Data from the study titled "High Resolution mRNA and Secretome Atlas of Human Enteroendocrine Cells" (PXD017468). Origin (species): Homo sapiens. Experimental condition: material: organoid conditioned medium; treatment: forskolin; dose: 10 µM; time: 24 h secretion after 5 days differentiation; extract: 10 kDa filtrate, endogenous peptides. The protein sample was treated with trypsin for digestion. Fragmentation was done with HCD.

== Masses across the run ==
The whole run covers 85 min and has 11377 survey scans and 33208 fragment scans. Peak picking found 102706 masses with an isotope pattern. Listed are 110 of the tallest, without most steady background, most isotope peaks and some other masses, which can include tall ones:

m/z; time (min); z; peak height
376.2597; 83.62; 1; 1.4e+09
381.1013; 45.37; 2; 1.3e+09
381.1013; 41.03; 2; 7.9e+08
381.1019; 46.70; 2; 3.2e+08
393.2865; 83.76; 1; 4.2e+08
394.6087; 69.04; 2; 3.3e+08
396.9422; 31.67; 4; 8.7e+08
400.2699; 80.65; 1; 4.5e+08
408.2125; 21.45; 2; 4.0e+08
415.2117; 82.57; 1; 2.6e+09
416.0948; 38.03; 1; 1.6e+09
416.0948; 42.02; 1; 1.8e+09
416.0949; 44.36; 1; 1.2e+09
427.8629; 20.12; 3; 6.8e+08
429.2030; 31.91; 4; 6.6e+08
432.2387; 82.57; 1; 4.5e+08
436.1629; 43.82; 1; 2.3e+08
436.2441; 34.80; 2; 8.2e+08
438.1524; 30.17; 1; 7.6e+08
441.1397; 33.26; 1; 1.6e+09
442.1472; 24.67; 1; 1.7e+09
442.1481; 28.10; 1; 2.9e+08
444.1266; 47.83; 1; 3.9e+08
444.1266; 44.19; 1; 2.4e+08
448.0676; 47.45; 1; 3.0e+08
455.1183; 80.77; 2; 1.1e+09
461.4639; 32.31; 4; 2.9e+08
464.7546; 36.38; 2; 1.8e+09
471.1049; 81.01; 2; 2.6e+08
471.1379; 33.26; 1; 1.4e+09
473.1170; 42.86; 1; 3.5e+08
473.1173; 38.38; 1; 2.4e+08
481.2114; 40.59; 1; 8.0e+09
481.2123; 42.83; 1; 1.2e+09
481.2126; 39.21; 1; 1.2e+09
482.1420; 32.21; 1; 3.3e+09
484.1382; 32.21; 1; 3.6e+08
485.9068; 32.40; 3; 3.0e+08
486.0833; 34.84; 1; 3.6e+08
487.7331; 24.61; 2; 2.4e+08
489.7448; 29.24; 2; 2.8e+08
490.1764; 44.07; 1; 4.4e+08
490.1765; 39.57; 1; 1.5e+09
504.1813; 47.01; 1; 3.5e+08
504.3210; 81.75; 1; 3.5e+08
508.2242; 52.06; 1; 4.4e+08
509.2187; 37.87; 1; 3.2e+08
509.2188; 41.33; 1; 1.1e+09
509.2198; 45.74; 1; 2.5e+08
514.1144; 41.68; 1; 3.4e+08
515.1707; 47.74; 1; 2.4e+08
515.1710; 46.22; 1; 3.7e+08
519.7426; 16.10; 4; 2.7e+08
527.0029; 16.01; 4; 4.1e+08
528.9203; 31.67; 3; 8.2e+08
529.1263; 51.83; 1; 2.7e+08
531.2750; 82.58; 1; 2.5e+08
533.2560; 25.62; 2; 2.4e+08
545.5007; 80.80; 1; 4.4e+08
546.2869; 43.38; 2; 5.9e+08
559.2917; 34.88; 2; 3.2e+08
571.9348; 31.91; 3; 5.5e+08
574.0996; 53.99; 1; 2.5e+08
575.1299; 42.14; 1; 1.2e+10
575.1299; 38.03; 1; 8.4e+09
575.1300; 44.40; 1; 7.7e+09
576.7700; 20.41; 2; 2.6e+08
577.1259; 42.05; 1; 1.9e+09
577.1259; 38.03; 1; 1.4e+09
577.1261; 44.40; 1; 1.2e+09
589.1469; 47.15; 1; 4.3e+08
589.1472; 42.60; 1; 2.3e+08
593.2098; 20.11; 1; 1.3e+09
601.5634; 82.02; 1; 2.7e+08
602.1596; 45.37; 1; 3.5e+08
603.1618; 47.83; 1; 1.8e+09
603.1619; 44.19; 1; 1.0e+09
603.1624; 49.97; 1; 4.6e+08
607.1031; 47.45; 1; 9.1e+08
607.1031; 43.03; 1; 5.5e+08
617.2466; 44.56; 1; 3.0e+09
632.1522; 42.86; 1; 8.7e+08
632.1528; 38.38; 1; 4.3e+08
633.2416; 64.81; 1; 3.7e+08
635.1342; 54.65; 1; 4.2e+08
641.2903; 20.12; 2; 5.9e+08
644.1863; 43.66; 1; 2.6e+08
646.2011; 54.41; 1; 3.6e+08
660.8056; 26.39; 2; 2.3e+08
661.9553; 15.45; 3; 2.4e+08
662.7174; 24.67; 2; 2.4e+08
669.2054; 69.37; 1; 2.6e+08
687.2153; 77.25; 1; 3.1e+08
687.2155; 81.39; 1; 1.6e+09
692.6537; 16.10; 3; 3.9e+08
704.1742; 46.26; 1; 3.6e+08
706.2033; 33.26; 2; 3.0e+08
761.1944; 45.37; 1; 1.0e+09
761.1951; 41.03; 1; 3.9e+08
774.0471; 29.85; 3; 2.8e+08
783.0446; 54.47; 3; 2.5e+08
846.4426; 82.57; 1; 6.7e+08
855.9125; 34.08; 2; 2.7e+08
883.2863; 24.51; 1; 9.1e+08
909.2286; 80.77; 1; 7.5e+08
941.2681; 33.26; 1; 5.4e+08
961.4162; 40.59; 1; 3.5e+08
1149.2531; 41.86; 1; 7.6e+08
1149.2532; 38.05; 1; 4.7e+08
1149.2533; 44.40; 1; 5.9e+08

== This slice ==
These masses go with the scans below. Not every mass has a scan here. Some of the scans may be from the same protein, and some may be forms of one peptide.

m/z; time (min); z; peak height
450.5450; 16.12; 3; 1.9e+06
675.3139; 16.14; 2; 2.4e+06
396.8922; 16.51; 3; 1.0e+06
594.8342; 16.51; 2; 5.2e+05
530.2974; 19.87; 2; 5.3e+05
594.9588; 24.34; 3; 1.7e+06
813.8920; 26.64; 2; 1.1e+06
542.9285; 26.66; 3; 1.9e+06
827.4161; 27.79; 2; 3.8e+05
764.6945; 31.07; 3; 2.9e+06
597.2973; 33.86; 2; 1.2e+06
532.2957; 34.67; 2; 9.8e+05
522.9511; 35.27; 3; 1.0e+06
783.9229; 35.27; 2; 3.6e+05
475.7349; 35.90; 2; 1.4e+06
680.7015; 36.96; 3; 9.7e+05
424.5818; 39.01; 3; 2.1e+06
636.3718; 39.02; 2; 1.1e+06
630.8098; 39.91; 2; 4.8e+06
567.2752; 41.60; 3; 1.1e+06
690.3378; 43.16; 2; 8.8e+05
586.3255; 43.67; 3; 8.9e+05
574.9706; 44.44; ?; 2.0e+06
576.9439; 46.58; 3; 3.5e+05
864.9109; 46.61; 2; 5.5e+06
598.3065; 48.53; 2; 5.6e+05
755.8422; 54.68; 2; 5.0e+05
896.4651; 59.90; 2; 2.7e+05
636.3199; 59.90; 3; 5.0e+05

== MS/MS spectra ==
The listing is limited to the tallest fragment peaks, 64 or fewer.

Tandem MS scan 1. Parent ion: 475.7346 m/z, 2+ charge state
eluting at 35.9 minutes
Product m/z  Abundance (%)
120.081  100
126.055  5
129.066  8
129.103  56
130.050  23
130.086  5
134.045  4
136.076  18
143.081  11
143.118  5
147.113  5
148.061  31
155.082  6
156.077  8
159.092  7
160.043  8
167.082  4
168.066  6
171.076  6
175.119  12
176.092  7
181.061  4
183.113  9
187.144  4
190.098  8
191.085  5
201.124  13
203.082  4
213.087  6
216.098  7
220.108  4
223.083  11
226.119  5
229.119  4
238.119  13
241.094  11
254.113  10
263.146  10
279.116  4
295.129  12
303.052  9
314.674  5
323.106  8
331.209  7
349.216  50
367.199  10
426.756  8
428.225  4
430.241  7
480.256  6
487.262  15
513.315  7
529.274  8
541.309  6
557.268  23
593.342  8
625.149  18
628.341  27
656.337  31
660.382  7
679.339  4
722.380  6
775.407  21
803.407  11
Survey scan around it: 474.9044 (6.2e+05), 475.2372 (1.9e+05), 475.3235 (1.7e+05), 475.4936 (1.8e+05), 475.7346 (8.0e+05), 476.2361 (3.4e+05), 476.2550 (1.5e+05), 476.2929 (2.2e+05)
Candidate: DGVREVFE (0.98)
Peak labels:
148.061 y1+
295.129 y2+
679.339 y5+
428.225 b4+
557.268 b5+
656.337 b6+
803.407 b7+
130.050 y1-H2O+
254.113 b3-H2O+
529.274 a5+
628.341 a6+
775.407 a7+
120.081 imm. F

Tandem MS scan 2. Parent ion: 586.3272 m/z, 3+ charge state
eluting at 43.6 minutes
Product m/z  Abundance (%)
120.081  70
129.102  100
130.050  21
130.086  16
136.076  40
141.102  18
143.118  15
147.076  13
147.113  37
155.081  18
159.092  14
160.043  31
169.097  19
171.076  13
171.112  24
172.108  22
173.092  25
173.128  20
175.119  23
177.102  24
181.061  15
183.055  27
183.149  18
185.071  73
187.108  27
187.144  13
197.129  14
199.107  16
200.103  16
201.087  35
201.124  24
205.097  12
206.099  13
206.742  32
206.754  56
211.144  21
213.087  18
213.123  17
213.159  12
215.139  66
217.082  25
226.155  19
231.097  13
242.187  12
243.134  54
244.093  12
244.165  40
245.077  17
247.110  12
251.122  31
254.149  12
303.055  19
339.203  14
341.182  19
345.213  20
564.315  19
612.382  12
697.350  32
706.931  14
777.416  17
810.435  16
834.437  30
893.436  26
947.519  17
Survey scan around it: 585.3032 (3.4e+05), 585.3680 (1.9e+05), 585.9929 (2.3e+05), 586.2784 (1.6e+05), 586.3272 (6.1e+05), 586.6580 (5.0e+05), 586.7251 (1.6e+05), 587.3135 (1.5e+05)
Candidate: DPKDQLLLGPTYATPK (0.90)
Peak labels:
147.113 y1+
244.165 y2+
345.213 y3+
777.416 y7+
834.437 y8+
947.519 y9+
213.087 b2+
341.182 b3+
697.350 b6+
810.435 b7+
129.102 y1-H2O+
130.086 y1-NH3+
226.155 y2-H2O+
136.076 imm. Y

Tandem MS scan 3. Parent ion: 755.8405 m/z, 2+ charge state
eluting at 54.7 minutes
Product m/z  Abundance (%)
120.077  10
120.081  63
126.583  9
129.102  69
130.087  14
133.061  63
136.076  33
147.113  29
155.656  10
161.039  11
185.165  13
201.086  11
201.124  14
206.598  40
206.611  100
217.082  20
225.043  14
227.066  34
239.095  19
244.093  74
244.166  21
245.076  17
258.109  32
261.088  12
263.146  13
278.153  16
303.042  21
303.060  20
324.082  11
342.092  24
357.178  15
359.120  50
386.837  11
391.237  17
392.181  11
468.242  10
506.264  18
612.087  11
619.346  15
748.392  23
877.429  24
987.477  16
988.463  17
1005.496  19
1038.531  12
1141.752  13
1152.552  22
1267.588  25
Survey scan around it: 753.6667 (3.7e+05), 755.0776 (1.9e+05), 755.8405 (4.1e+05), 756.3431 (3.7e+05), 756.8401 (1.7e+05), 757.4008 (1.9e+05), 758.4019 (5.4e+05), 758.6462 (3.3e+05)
Candidate: DQDFQEELDLMK (0.99)
Peak labels:
147.113 y1+
278.153 y2+
391.237 y3+
506.264 y4+
619.346 y5+
748.392 y6+
877.429 y7+
1005.496 y8+
1152.552 y9+
1267.588 y10+
244.093 b2+
359.120 b3+
129.102 y1-H2O+
130.087 y1-NH3+
987.477 y8-H2O+
988.463 y8-NH3+
227.066 b2-NH3+
342.092 b3-NH3+
258.109 internal-QE
120.081 imm. F

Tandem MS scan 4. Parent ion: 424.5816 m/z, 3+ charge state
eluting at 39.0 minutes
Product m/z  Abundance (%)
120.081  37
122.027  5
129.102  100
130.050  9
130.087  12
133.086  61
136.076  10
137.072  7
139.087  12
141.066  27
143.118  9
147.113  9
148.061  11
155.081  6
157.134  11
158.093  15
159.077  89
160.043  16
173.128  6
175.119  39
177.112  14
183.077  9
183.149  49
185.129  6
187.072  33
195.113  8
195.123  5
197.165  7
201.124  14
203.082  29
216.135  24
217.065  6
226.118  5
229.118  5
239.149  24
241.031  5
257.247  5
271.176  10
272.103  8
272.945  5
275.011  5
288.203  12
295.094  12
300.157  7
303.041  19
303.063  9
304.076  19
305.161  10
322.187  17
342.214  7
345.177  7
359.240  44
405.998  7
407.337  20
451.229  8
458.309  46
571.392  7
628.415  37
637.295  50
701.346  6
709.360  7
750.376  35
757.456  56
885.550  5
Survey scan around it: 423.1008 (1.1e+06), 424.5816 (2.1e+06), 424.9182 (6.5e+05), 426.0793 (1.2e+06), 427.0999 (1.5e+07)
Candidate: DALSKEGIVALR (0.99)
Peak labels:
175.119 y1+
288.203 y2+
359.240 y3+
458.309 y4+
571.392 y5+
628.415 y6+
757.456 y7+
885.550 y8+
187.072 b2+
300.157 b3+
701.346 b7+
158.093 y1-NH3+
271.176 y2-NH3+
342.214 y3-NH3+
159.077 a2+
345.177 internal-SKE

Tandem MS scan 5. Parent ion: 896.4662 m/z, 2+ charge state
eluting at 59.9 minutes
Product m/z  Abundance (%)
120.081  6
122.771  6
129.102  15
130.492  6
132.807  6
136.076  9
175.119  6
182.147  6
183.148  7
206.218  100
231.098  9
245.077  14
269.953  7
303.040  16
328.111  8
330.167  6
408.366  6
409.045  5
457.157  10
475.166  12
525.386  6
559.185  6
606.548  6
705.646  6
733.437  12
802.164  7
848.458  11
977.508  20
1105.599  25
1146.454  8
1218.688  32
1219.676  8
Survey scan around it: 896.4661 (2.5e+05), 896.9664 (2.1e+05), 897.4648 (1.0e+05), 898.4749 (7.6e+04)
Candidate: DETEVLKEDIIQGFR (0.99)
Peak labels:
175.119 y1+
733.437 y6+
848.458 y7+
977.508 y8+
1105.599 y9+
1218.688 y10+
245.077 b2+
475.166 b4+
328.111 b3-H2O+
457.157 b4-H2O+
330.167 internal-TEV
120.081 imm. F

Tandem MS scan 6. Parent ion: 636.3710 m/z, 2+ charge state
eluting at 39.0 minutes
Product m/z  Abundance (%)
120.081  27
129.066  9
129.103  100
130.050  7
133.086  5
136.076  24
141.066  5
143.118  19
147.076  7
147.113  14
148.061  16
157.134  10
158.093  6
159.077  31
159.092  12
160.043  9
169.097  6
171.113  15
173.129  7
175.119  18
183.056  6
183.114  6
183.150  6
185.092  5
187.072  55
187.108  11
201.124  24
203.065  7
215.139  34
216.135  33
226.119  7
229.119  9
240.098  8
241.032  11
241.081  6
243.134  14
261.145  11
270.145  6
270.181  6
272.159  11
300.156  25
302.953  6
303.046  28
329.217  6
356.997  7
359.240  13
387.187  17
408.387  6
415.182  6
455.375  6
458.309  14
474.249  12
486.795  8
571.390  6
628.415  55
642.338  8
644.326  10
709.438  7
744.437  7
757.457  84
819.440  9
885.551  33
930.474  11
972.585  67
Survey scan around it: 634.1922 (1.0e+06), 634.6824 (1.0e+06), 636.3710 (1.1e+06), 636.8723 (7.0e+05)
Same neutral mass as scan 4, in a different charge state and at about the same time. Recurring here: that scan's b3+, y1+, y3+, y4+, y5+, y6+, y7+ and y8+.
Candidate: DALSKEGIVALR (0.99)
Peak labels:
175.119 y1+
359.240 y3+
458.309 y4+
571.390 y5+
628.415 y6+
757.457 y7+
885.551 y8+
972.585 y9+
486.795 y9++
187.072 b2+
300.156 b3+
387.187 b4+
644.326 b6+
158.093 y1-NH3+
159.077 a2+
272.159 a3+
143.118 internal-GI-CO
171.113 internal-GI
173.129 internal-LS-CO
183.114 internal-LS-H2O
201.124 internal-LS
216.135 internal-SK
270.181 internal-GIV
329.217 internal-LSK

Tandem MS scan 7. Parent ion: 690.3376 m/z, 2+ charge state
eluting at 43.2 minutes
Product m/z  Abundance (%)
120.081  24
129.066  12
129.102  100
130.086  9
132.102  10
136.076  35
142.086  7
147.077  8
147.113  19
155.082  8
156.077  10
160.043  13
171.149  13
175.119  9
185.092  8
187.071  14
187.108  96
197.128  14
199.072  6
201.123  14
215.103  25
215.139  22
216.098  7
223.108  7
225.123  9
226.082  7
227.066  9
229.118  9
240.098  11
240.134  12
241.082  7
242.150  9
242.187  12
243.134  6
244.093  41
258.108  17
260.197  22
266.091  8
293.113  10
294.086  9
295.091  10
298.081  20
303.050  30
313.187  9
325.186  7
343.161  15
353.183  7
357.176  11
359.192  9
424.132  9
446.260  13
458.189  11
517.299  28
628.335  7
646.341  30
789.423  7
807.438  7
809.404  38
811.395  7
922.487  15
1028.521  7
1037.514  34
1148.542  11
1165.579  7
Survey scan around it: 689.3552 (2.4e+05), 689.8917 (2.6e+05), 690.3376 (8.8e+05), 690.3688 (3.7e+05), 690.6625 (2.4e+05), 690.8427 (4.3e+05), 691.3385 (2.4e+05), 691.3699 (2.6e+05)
Candidate: DVQDLYEAGELK (0.99)
Peak labels:
147.113 y1+
260.197 y2+
446.260 y4+
517.299 y5+
646.341 y6+
809.404 y7+
922.487 y8+
1037.514 y9+
1165.579 y10+
215.103 b2+
343.161 b3+
458.189 b4+
129.102 y1-H2O+
130.086 y1-NH3+
242.187 y2-H2O+
628.335 y6-H2O+
1148.542 y10-NH3+
187.108 a2+
240.098 internal-EAG-H2O
258.108 internal-EAG
357.176 internal-QDL
136.076 imm. Y

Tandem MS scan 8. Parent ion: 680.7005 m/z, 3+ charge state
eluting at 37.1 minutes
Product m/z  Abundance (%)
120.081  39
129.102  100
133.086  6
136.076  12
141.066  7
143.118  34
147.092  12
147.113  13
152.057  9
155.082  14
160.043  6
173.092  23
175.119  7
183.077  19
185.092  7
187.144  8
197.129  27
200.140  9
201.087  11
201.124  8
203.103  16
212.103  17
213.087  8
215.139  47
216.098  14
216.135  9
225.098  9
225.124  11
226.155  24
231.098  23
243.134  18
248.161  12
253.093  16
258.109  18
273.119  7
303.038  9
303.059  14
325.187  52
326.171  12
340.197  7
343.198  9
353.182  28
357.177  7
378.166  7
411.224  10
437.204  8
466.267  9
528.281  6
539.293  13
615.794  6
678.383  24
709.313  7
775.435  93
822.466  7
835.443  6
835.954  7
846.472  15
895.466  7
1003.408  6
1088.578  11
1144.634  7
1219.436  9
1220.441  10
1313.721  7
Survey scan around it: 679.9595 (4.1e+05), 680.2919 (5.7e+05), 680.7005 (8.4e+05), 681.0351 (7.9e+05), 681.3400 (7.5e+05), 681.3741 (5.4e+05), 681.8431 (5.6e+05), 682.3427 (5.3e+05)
Candidate: EAGILENPKNQAPPGLYTK (0.99)
Peak labels:
147.113 y1+
248.161 y2+
411.224 y3+
678.383 y6+
775.435 y7+
846.472 y8+
1088.578 y10+
1313.721 y12+
835.443 y15++
201.087 b2+
258.109 b3+
129.102 y1-H2O+
183.077 b2-H2O+
353.182 b4-H2O+
466.267 b5-H2O+
173.092 a2+
340.197 internal-NPK
357.177 internal-LEN
528.281 internal-PPGLY
539.293 internal-PKNQA
136.076 imm. Y

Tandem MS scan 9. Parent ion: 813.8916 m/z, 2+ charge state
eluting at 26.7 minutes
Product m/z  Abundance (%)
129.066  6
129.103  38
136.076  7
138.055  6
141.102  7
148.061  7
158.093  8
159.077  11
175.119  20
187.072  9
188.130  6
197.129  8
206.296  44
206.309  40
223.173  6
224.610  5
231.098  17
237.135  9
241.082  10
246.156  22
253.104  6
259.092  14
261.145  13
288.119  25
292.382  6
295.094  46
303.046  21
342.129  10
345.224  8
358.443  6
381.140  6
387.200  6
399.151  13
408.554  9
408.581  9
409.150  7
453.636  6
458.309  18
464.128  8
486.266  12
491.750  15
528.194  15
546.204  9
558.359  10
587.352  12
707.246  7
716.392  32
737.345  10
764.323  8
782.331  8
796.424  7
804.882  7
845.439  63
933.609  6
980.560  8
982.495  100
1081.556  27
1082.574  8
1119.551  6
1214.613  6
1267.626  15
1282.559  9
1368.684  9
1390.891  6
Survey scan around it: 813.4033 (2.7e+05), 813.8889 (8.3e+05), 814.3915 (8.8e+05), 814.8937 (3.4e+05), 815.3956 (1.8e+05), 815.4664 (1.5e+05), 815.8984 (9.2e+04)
Candidate: EETGEVHEEELVAR (0.90)
Peak labels:
175.119 y1+
246.156 y2+
345.224 y3+
458.309 y4+
587.352 y5+
716.392 y6+
845.439 y7+
982.495 y8+
491.750 y8++
1081.556 y9+
1267.626 y11+
1368.684 y12+
259.092 b2+
546.204 b5+
782.331 b7+
158.093 y1-NH3+
241.082 b2-H2O+
342.129 b3-H2O+
399.151 b4-H2O+
528.194 b5-H2O+
764.323 b7-H2O+
231.098 a2+
804.882 prec-H2O++
159.077 internal-TG
187.072 internal-GE
237.135 internal-VH
288.119 internal-ETG

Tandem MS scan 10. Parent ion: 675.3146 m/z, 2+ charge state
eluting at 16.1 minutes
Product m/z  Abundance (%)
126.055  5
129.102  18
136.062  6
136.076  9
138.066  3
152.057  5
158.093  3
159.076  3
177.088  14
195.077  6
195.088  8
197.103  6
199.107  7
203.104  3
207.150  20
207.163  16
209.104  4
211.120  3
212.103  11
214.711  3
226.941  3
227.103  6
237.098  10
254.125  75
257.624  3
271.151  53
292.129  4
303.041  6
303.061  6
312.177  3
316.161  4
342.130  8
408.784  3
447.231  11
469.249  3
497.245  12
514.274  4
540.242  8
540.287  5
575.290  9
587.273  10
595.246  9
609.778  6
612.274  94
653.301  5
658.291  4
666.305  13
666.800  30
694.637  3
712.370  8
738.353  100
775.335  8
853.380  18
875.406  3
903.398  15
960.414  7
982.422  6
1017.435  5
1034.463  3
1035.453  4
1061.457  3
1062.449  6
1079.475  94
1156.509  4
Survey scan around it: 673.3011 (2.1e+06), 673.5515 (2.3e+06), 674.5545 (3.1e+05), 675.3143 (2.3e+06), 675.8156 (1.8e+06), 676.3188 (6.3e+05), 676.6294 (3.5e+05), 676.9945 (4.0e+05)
Candidate: NRPEDYQGGRTG (0.99)
Peak labels:
177.088 y2+
447.231 y5+
575.290 y6+
738.353 y7+
853.380 y8+
982.422 y9+
1079.475 y10+
540.242 y10++
271.151 b2+
497.245 b4+
612.274 b5+
775.335 b6+
903.398 b7+
960.414 b8+
1017.435 b9+
587.273 b10++
159.076 y2-H2O+
316.161 y3-NH3+
1061.457 y10-H2O+
1062.449 y10-NH3+
609.778 y11-NH3++
254.125 b2-NH3+
595.246 b5-NH3+
1156.509 b10-NH3+
469.249 a4+
875.406 a7+
666.305 prec-H2O++
666.800 prec-NH3++
199.107 internal-PE-CO
227.103 internal-PE
292.129 internal-YQ
342.130 internal-PED
136.076 imm. Y

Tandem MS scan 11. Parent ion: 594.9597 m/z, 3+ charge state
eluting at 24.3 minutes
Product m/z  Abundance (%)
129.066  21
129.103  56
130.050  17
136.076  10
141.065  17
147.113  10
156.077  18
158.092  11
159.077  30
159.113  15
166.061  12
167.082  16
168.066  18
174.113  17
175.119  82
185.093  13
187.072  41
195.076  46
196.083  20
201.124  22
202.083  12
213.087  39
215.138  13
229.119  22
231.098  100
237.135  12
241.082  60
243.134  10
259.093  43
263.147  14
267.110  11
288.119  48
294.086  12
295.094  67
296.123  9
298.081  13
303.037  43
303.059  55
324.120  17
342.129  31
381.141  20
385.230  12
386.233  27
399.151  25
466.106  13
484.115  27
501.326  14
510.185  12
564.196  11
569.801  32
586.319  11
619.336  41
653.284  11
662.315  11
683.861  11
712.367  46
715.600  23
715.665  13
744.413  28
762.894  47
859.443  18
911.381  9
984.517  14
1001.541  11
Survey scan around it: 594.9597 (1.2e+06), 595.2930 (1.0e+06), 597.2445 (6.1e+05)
Compared with scan 9, the neutral mass is about 156.09 Da heavier. Recurring here: scan 9's b2+ and y1+. Shifted by that mass, divided by the ion's charge: scan 9's y3+ to 501.326 (y4+ here), y7+ to 1001.541 (y8+ here), y8++ to 569.801 (y9++ here).
Candidate: EETGEVHEEELVARR (0.99)
Peak labels:
175.119 y1+
501.326 y4+
1001.541 y8+
569.801 y9++
619.336 y10++
683.861 y11++
712.367 y12++
762.894 y13++
259.093 b2+
911.381 b8+
158.092 y1-NH3+
385.230 y3-NH3+
984.517 y8-NH3+
241.082 b2-H2O+
342.129 b3-H2O+
399.151 b4-H2O+
231.098 a2+
288.119 internal-ETG

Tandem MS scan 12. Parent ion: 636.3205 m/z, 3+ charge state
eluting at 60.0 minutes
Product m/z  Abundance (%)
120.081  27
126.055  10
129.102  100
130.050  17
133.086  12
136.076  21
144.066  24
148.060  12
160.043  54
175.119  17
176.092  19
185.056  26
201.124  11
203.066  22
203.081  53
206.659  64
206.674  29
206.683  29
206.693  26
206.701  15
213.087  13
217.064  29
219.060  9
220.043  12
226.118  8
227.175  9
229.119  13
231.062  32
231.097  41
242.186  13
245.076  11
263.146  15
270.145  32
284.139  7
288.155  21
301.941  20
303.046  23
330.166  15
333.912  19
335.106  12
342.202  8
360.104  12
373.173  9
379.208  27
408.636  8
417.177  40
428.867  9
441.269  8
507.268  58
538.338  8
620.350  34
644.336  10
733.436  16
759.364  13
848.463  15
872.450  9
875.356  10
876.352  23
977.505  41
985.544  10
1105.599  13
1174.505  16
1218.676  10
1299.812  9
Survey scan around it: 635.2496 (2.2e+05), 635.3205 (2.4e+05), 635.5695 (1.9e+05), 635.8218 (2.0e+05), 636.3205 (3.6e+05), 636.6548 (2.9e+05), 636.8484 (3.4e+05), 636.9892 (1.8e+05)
Against scan 5, the neutral mass is about 115.02 Da heavier. The peaks in common include that scan's y1+, y6+, y7+, y8+, y9+ and y10+. Shifted by that mass: that scan's b2+ to 360.104 (b3+ here).
Candidate: DDETEVLKEDIIQGFR (0.99)
Peak labels:
175.119 y1+
379.208 y3+
507.268 y4+
620.350 y5+
733.436 y6+
848.463 y7+
977.505 y8+
1105.599 y9+
1218.676 y10+
231.062 b2+
360.104 b3+
1174.505 b10+
203.066 a2+
330.166 internal-TEV
342.202 internal-EVL
373.173 internal-KED
120.081 imm. F

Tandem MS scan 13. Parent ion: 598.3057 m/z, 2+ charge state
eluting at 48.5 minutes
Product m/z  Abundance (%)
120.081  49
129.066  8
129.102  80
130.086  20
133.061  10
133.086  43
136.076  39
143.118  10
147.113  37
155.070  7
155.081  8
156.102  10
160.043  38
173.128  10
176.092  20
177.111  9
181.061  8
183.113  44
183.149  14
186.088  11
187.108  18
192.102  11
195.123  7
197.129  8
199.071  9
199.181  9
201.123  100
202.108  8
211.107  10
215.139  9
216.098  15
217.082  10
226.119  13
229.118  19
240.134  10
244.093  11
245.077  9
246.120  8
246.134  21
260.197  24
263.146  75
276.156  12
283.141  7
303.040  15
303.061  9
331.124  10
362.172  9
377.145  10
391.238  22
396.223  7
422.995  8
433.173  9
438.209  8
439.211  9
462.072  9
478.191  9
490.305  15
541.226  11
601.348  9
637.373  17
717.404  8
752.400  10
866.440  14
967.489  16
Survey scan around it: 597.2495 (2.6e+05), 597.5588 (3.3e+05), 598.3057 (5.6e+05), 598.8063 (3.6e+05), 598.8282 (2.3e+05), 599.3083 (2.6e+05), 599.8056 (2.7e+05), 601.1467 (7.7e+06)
Candidate: EVTNDFVMLK (0.99)
Peak labels:
147.113 y1+
260.197 y2+
391.238 y3+
490.305 y4+
637.373 y5+
752.400 y6+
866.440 y7+
967.489 y8+
229.118 b2+
129.102 y1-H2O+
130.086 y1-NH3+
211.107 b2-H2O+
541.226 b5-H2O+
201.123 a2+
331.124 internal-TND
362.172 internal-DFV
377.145 internal-NDF
478.191 internal-TNDF
120.081 imm. F

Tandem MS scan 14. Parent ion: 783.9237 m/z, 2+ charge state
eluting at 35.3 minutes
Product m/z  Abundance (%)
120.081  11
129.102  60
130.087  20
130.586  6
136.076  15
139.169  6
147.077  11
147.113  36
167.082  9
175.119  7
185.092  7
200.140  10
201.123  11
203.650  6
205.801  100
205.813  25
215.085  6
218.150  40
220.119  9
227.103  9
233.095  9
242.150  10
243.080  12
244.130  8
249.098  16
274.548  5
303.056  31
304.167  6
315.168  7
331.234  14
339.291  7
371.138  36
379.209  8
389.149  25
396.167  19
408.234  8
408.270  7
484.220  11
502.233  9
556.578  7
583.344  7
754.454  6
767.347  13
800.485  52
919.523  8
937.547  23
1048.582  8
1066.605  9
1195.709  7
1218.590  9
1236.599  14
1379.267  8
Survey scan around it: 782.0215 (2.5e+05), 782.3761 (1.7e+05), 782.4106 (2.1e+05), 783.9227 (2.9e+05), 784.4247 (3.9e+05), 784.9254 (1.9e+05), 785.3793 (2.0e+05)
Candidate: EMQIQHPTASLIAK (0.99)
Peak labels:
147.113 y1+
218.150 y2+
331.234 y3+
800.485 y8+
937.547 y9+
389.149 b3+
502.233 b4+
767.347 b6+
1236.599 b11+
129.102 y1-H2O+
130.087 y1-NH3+
200.140 y2-H2O+
201.123 y2-NH3+
919.523 y9-H2O+
1048.582 y10-NH3+
243.080 b2-H2O+
371.138 b3-H2O+
484.220 b4-H2O+
1218.590 b11-H2O+
233.095 a2+
242.150 internal-QI
379.209 internal-IQH
583.344 internal-PTASLI

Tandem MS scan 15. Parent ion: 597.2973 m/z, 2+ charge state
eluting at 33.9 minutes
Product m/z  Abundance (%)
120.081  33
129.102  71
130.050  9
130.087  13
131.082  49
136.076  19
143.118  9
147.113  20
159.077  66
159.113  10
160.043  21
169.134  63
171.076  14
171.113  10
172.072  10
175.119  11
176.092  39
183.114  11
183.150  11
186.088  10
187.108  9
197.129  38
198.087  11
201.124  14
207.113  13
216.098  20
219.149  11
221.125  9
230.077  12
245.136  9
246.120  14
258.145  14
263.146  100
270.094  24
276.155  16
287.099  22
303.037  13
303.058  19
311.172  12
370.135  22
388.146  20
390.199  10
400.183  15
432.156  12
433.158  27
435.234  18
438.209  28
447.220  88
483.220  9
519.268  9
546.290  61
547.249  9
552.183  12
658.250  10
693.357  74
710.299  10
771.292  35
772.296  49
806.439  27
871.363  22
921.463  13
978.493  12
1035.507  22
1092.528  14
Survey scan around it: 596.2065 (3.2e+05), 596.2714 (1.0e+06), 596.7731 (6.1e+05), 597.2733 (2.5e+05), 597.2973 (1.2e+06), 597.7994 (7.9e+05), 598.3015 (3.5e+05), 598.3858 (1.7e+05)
Candidate: TGGGDLFVGNEK (0.99)
Peak labels:
147.113 y1+
276.155 y2+
390.199 y3+
447.220 y4+
546.290 y5+
693.357 y6+
806.439 y7+
921.463 y8+
978.493 y9+
1035.507 y10+
1092.528 y11+
159.077 b2+
216.098 b3+
388.146 b5+
129.102 y1-H2O+
130.087 y1-NH3+
258.145 y2-H2O+
198.087 b3-H2O+
370.135 b5-H2O+
483.220 b6-H2O+
131.082 a2+
172.072 internal-GN
230.077 internal-GGD
287.099 internal-GGGD
400.183 internal-VGNE
120.081 imm. F

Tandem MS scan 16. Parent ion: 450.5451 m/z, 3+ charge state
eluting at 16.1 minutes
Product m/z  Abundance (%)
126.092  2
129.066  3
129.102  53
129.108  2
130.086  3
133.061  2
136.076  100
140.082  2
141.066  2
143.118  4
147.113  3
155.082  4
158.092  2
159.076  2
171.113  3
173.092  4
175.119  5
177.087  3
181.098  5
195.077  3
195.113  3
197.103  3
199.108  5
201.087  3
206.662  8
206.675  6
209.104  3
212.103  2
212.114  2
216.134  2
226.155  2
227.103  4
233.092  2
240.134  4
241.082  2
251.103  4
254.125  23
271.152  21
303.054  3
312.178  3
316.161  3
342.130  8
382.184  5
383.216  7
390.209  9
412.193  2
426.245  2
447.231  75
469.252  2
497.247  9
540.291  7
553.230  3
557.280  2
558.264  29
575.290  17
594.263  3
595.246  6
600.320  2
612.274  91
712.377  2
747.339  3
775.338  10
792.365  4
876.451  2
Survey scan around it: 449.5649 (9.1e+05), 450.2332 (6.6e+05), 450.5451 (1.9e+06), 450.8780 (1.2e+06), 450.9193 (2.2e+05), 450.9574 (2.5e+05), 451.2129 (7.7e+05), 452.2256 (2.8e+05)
Same neutral mass as scan 10, at another charge and at about the same time. The peaks in common include that scan's b2+, b4+, b5+, b6+, y2+, y5+ and y6+.
Candidate: NRPEDYQGGRTG (0.99)
Peak labels:
177.087 y2+
390.209 y4+
447.231 y5+
575.290 y6+
271.152 b2+
497.247 b4+
612.274 b5+
775.338 b6+
159.076 y2-H2O+
316.161 y3-NH3+
158.092 y3-H2O++
557.280 y6-H2O+
558.264 y6-NH3+
254.125 b2-NH3+
594.263 b5-H2O+
595.246 b5-NH3+
469.252 a4+
747.339 a6+
199.108 internal-PE-CO
227.103 internal-PE
342.130 internal-PED
136.076 imm. Y

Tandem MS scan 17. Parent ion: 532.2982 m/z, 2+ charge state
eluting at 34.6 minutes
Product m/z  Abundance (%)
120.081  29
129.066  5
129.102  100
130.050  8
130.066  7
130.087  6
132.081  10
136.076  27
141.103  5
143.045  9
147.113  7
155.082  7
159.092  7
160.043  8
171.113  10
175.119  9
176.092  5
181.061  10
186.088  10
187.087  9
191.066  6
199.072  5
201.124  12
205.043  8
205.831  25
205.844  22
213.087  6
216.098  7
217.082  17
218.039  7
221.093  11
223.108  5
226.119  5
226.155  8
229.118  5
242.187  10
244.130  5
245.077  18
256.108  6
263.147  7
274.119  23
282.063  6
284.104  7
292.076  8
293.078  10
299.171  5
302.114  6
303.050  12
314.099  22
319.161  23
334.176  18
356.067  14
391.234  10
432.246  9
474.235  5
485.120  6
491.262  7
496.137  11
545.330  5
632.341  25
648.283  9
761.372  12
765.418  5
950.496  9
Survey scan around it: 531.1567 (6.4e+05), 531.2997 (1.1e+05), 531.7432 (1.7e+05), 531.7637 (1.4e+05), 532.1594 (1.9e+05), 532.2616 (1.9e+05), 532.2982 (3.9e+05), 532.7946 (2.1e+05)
Candidate: IGQGYLIKDG (0.90)
Peak labels:
191.066 y2+
319.161 y3+
432.246 y4+
545.330 y5+
765.418 y7+
950.496 y9+
171.113 b2+
299.171 b3+
632.341 b6+
136.076 imm. Y

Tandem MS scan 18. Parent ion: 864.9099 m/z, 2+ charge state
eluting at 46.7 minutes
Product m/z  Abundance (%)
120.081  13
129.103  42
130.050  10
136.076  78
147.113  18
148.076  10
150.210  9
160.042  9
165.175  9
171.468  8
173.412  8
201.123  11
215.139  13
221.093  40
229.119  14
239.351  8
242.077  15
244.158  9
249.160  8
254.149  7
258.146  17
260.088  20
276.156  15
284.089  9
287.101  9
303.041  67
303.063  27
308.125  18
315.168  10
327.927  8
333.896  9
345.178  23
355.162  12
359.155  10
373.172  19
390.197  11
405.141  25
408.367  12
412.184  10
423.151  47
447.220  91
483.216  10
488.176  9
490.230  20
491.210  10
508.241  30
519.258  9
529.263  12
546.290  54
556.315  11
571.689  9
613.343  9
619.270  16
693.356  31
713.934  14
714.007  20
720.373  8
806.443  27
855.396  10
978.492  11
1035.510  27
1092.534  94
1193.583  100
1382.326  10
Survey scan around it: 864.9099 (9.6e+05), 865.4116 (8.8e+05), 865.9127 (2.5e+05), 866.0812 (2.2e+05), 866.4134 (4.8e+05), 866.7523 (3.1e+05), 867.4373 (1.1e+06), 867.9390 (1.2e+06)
Compared with scan 15, the neutral mass is about 535.23 Da heavier. Recurring here: scan 15's y3+, y4+, y5+, y6+, y7+, y9+, y10+ and y11+.
Candidate: YGSDLTGGGDLFVGNEK (0.99)
Peak labels:
147.113 y1+
276.156 y2+
390.197 y3+
447.220 y4+
546.290 y5+
693.356 y6+
806.443 y7+
978.492 y9+
1035.510 y10+
1092.534 y11+
1193.583 y12+
221.093 b2+
308.125 b3+
423.151 b4+
129.103 y1-H2O+
258.146 y2-H2O+
373.172 y3-NH3+
529.263 y5-NH3+
405.141 b4-H2O+
619.270 b6-H2O+
201.123 internal-DL-CO
215.139 internal-LT
229.119 internal-DL
242.077 internal-GSD-H2O
260.088 internal-GSD
287.101 internal-GGGD
120.081 imm. F
136.076 imm. Y

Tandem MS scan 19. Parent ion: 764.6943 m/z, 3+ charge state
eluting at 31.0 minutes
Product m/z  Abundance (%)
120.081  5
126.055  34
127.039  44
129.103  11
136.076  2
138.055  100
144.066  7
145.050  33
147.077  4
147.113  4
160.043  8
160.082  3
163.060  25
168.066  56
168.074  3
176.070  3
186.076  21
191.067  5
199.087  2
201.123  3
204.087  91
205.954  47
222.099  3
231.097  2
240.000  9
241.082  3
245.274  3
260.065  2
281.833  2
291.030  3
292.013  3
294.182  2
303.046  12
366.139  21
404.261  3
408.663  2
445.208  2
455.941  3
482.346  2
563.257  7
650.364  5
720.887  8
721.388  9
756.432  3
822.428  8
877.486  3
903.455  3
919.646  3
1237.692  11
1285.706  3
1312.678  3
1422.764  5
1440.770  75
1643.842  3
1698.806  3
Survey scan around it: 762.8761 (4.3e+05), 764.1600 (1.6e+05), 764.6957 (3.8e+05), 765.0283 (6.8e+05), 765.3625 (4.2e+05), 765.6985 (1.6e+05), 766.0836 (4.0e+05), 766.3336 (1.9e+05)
Candidate: unassigned

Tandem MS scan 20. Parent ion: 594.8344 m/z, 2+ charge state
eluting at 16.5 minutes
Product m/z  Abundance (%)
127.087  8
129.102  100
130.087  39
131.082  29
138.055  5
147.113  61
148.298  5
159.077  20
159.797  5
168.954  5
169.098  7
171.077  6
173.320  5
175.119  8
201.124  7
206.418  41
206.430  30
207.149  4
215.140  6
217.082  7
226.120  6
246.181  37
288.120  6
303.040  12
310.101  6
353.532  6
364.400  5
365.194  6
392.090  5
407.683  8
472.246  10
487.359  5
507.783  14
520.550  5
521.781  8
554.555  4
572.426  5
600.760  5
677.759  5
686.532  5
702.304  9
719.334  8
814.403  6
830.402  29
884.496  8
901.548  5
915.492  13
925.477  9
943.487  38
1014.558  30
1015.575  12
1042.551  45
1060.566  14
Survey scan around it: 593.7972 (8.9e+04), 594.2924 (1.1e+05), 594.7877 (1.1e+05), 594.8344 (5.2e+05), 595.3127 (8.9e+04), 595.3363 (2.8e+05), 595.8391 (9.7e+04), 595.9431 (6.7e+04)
Candidate: SAEEREKLVK (0.98)
Peak labels:
147.113 y1+
246.181 y2+
487.359 y4+
901.548 y7+
159.077 b2+
288.120 b3+
702.304 b6+
830.402 b7+
943.487 b8+
472.246 b8++
1042.551 b9+
521.781 b9++
129.102 y1-H2O+
130.087 y1-NH3+
925.477 b8-H2O+
131.082 a2+
915.492 a8+
1014.558 a9+

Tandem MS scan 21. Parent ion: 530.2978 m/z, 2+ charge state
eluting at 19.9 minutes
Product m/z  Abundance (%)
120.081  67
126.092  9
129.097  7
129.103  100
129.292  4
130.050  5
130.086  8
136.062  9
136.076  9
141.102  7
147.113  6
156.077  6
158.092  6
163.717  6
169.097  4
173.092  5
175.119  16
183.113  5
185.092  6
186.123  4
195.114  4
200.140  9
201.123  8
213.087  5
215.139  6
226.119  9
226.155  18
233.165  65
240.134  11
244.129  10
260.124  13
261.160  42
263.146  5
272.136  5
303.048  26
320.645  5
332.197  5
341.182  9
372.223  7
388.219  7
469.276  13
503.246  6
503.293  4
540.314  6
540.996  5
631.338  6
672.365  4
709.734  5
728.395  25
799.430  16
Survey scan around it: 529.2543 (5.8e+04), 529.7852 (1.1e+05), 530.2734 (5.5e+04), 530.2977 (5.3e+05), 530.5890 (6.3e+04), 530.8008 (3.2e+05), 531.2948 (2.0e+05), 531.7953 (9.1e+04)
Candidate: FLAPKDKPSG (0.99)
Peak labels:
260.124 y3+
388.219 y4+
503.246 y5+
631.338 y6+
728.395 y7+
799.430 y8+
261.160 b2+
332.197 b3+
672.365 b6+
540.314 b5-NH3+
233.165 a2+
141.102 internal-AP-CO
169.097 internal-AP
185.092 internal-PS
226.155 internal-PK
244.129 internal-KD
341.182 internal-PKD
372.223 internal-KDK
469.276 internal-PKDK
120.081 imm. F

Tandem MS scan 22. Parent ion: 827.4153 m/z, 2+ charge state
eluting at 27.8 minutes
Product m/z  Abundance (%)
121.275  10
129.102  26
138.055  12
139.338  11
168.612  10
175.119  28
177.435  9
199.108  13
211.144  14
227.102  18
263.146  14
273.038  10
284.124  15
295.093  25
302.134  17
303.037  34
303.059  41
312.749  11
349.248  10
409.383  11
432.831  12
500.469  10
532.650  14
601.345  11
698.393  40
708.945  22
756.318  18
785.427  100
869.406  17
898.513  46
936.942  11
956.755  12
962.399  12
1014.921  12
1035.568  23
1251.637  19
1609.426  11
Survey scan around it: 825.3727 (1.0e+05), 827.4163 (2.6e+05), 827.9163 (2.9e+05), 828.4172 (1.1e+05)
Candidate: DSVTTDHISPAGNIAR (0.99)
Peak labels:
175.119 y1+
601.345 y6+
698.393 y7+
785.427 y8+
898.513 y9+
1035.568 y10+
1251.637 y12+
302.134 b3+
756.318 b7+
869.406 b8+
284.124 b3-H2O+

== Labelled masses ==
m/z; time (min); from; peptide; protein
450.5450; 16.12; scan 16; NRPEDYQGGRTG; PDIA6
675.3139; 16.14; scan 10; NRPEDYQGGRTG; PDIA6
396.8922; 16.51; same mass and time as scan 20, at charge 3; SAEEREKLVK; CCT6A
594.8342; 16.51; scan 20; SAEEREKLVK; CCT6A
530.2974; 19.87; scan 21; FLAPKDKPSG; XRCC5
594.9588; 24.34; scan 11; EETGEVHEEELVARR; NTS
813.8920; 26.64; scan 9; EETGEVHEEELVAR; NTS
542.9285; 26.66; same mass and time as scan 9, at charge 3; EETGEVHEEELVAR; NTS
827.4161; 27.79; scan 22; DSVTTDHISPAGNIAR; ACO1
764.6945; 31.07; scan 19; no label; -
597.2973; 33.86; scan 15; TGGGDLFVGNEK; KRT20 (or a close relative)
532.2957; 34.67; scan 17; IGQGYLIKDG; RPL3
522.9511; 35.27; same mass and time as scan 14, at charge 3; EMQIQHPTASLIAK; CCT6A (or a close relative)
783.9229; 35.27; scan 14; EMQIQHPTASLIAK; CCT6A (or a close relative)
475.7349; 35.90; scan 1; DGVREVFE; RHOA
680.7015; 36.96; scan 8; EAGILENPKNQAPPGLYTK; ASS1
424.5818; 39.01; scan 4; DALSKEGIVALR; CCT6A
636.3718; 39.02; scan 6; DALSKEGIVALR; CCT6A
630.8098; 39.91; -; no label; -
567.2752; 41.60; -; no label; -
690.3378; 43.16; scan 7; DVQDLYEAGELK; ANXA6
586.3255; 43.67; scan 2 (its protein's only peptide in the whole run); DPKDQLLLGPTYATPK; HADHB (rests on one peptide)
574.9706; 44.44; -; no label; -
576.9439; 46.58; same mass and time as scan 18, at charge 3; YGSDLTGGGDLFVGNEK; KRT20 (or a close relative)
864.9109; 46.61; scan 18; YGSDLTGGGDLFVGNEK; KRT20 (or a close relative)
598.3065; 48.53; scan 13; EVTNDFVMLK; RPL3
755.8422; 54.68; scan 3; DQDFQEELDLMK; IQGAP1
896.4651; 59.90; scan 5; DETEVLKEDIIQGFR; XRCC5
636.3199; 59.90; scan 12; DDETEVLKEDIIQGFR; XRCC5

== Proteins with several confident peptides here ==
- Scans 4, 6, 14 and 20: 3 peptides of T-complex protein 1 subunit zeta (CCT6A, P40227). These scans cover residues 66-79, 252-261 and 303-314 of its 531 residues. 1 of the peptides could also come from a close relative.
- Scans 5, 12 and 21: 3 peptides of X-ray repair cross-complementing protein 5 (XRCC5, P13010). These scans cover residues 300-315 and 704-713 of its 732 residues.
- Scans 9 and 11: 2 peptides of Neurotensin/neuromedin N (NTS, P30990). These scans cover residues 73-87 of its 170 residues.
- Scans 13 and 17: 2 peptides of Large ribosomal subunit protein uL3 (RPL3, P39023). These scans cover residues 287-296 and 325-334 of its 403 residues.
- Scans 15 and 18: 2 peptides of Keratin, type I cytoskeletal 20 (KRT20, P35900). These scans cover residues 55-71 of its 424 residues.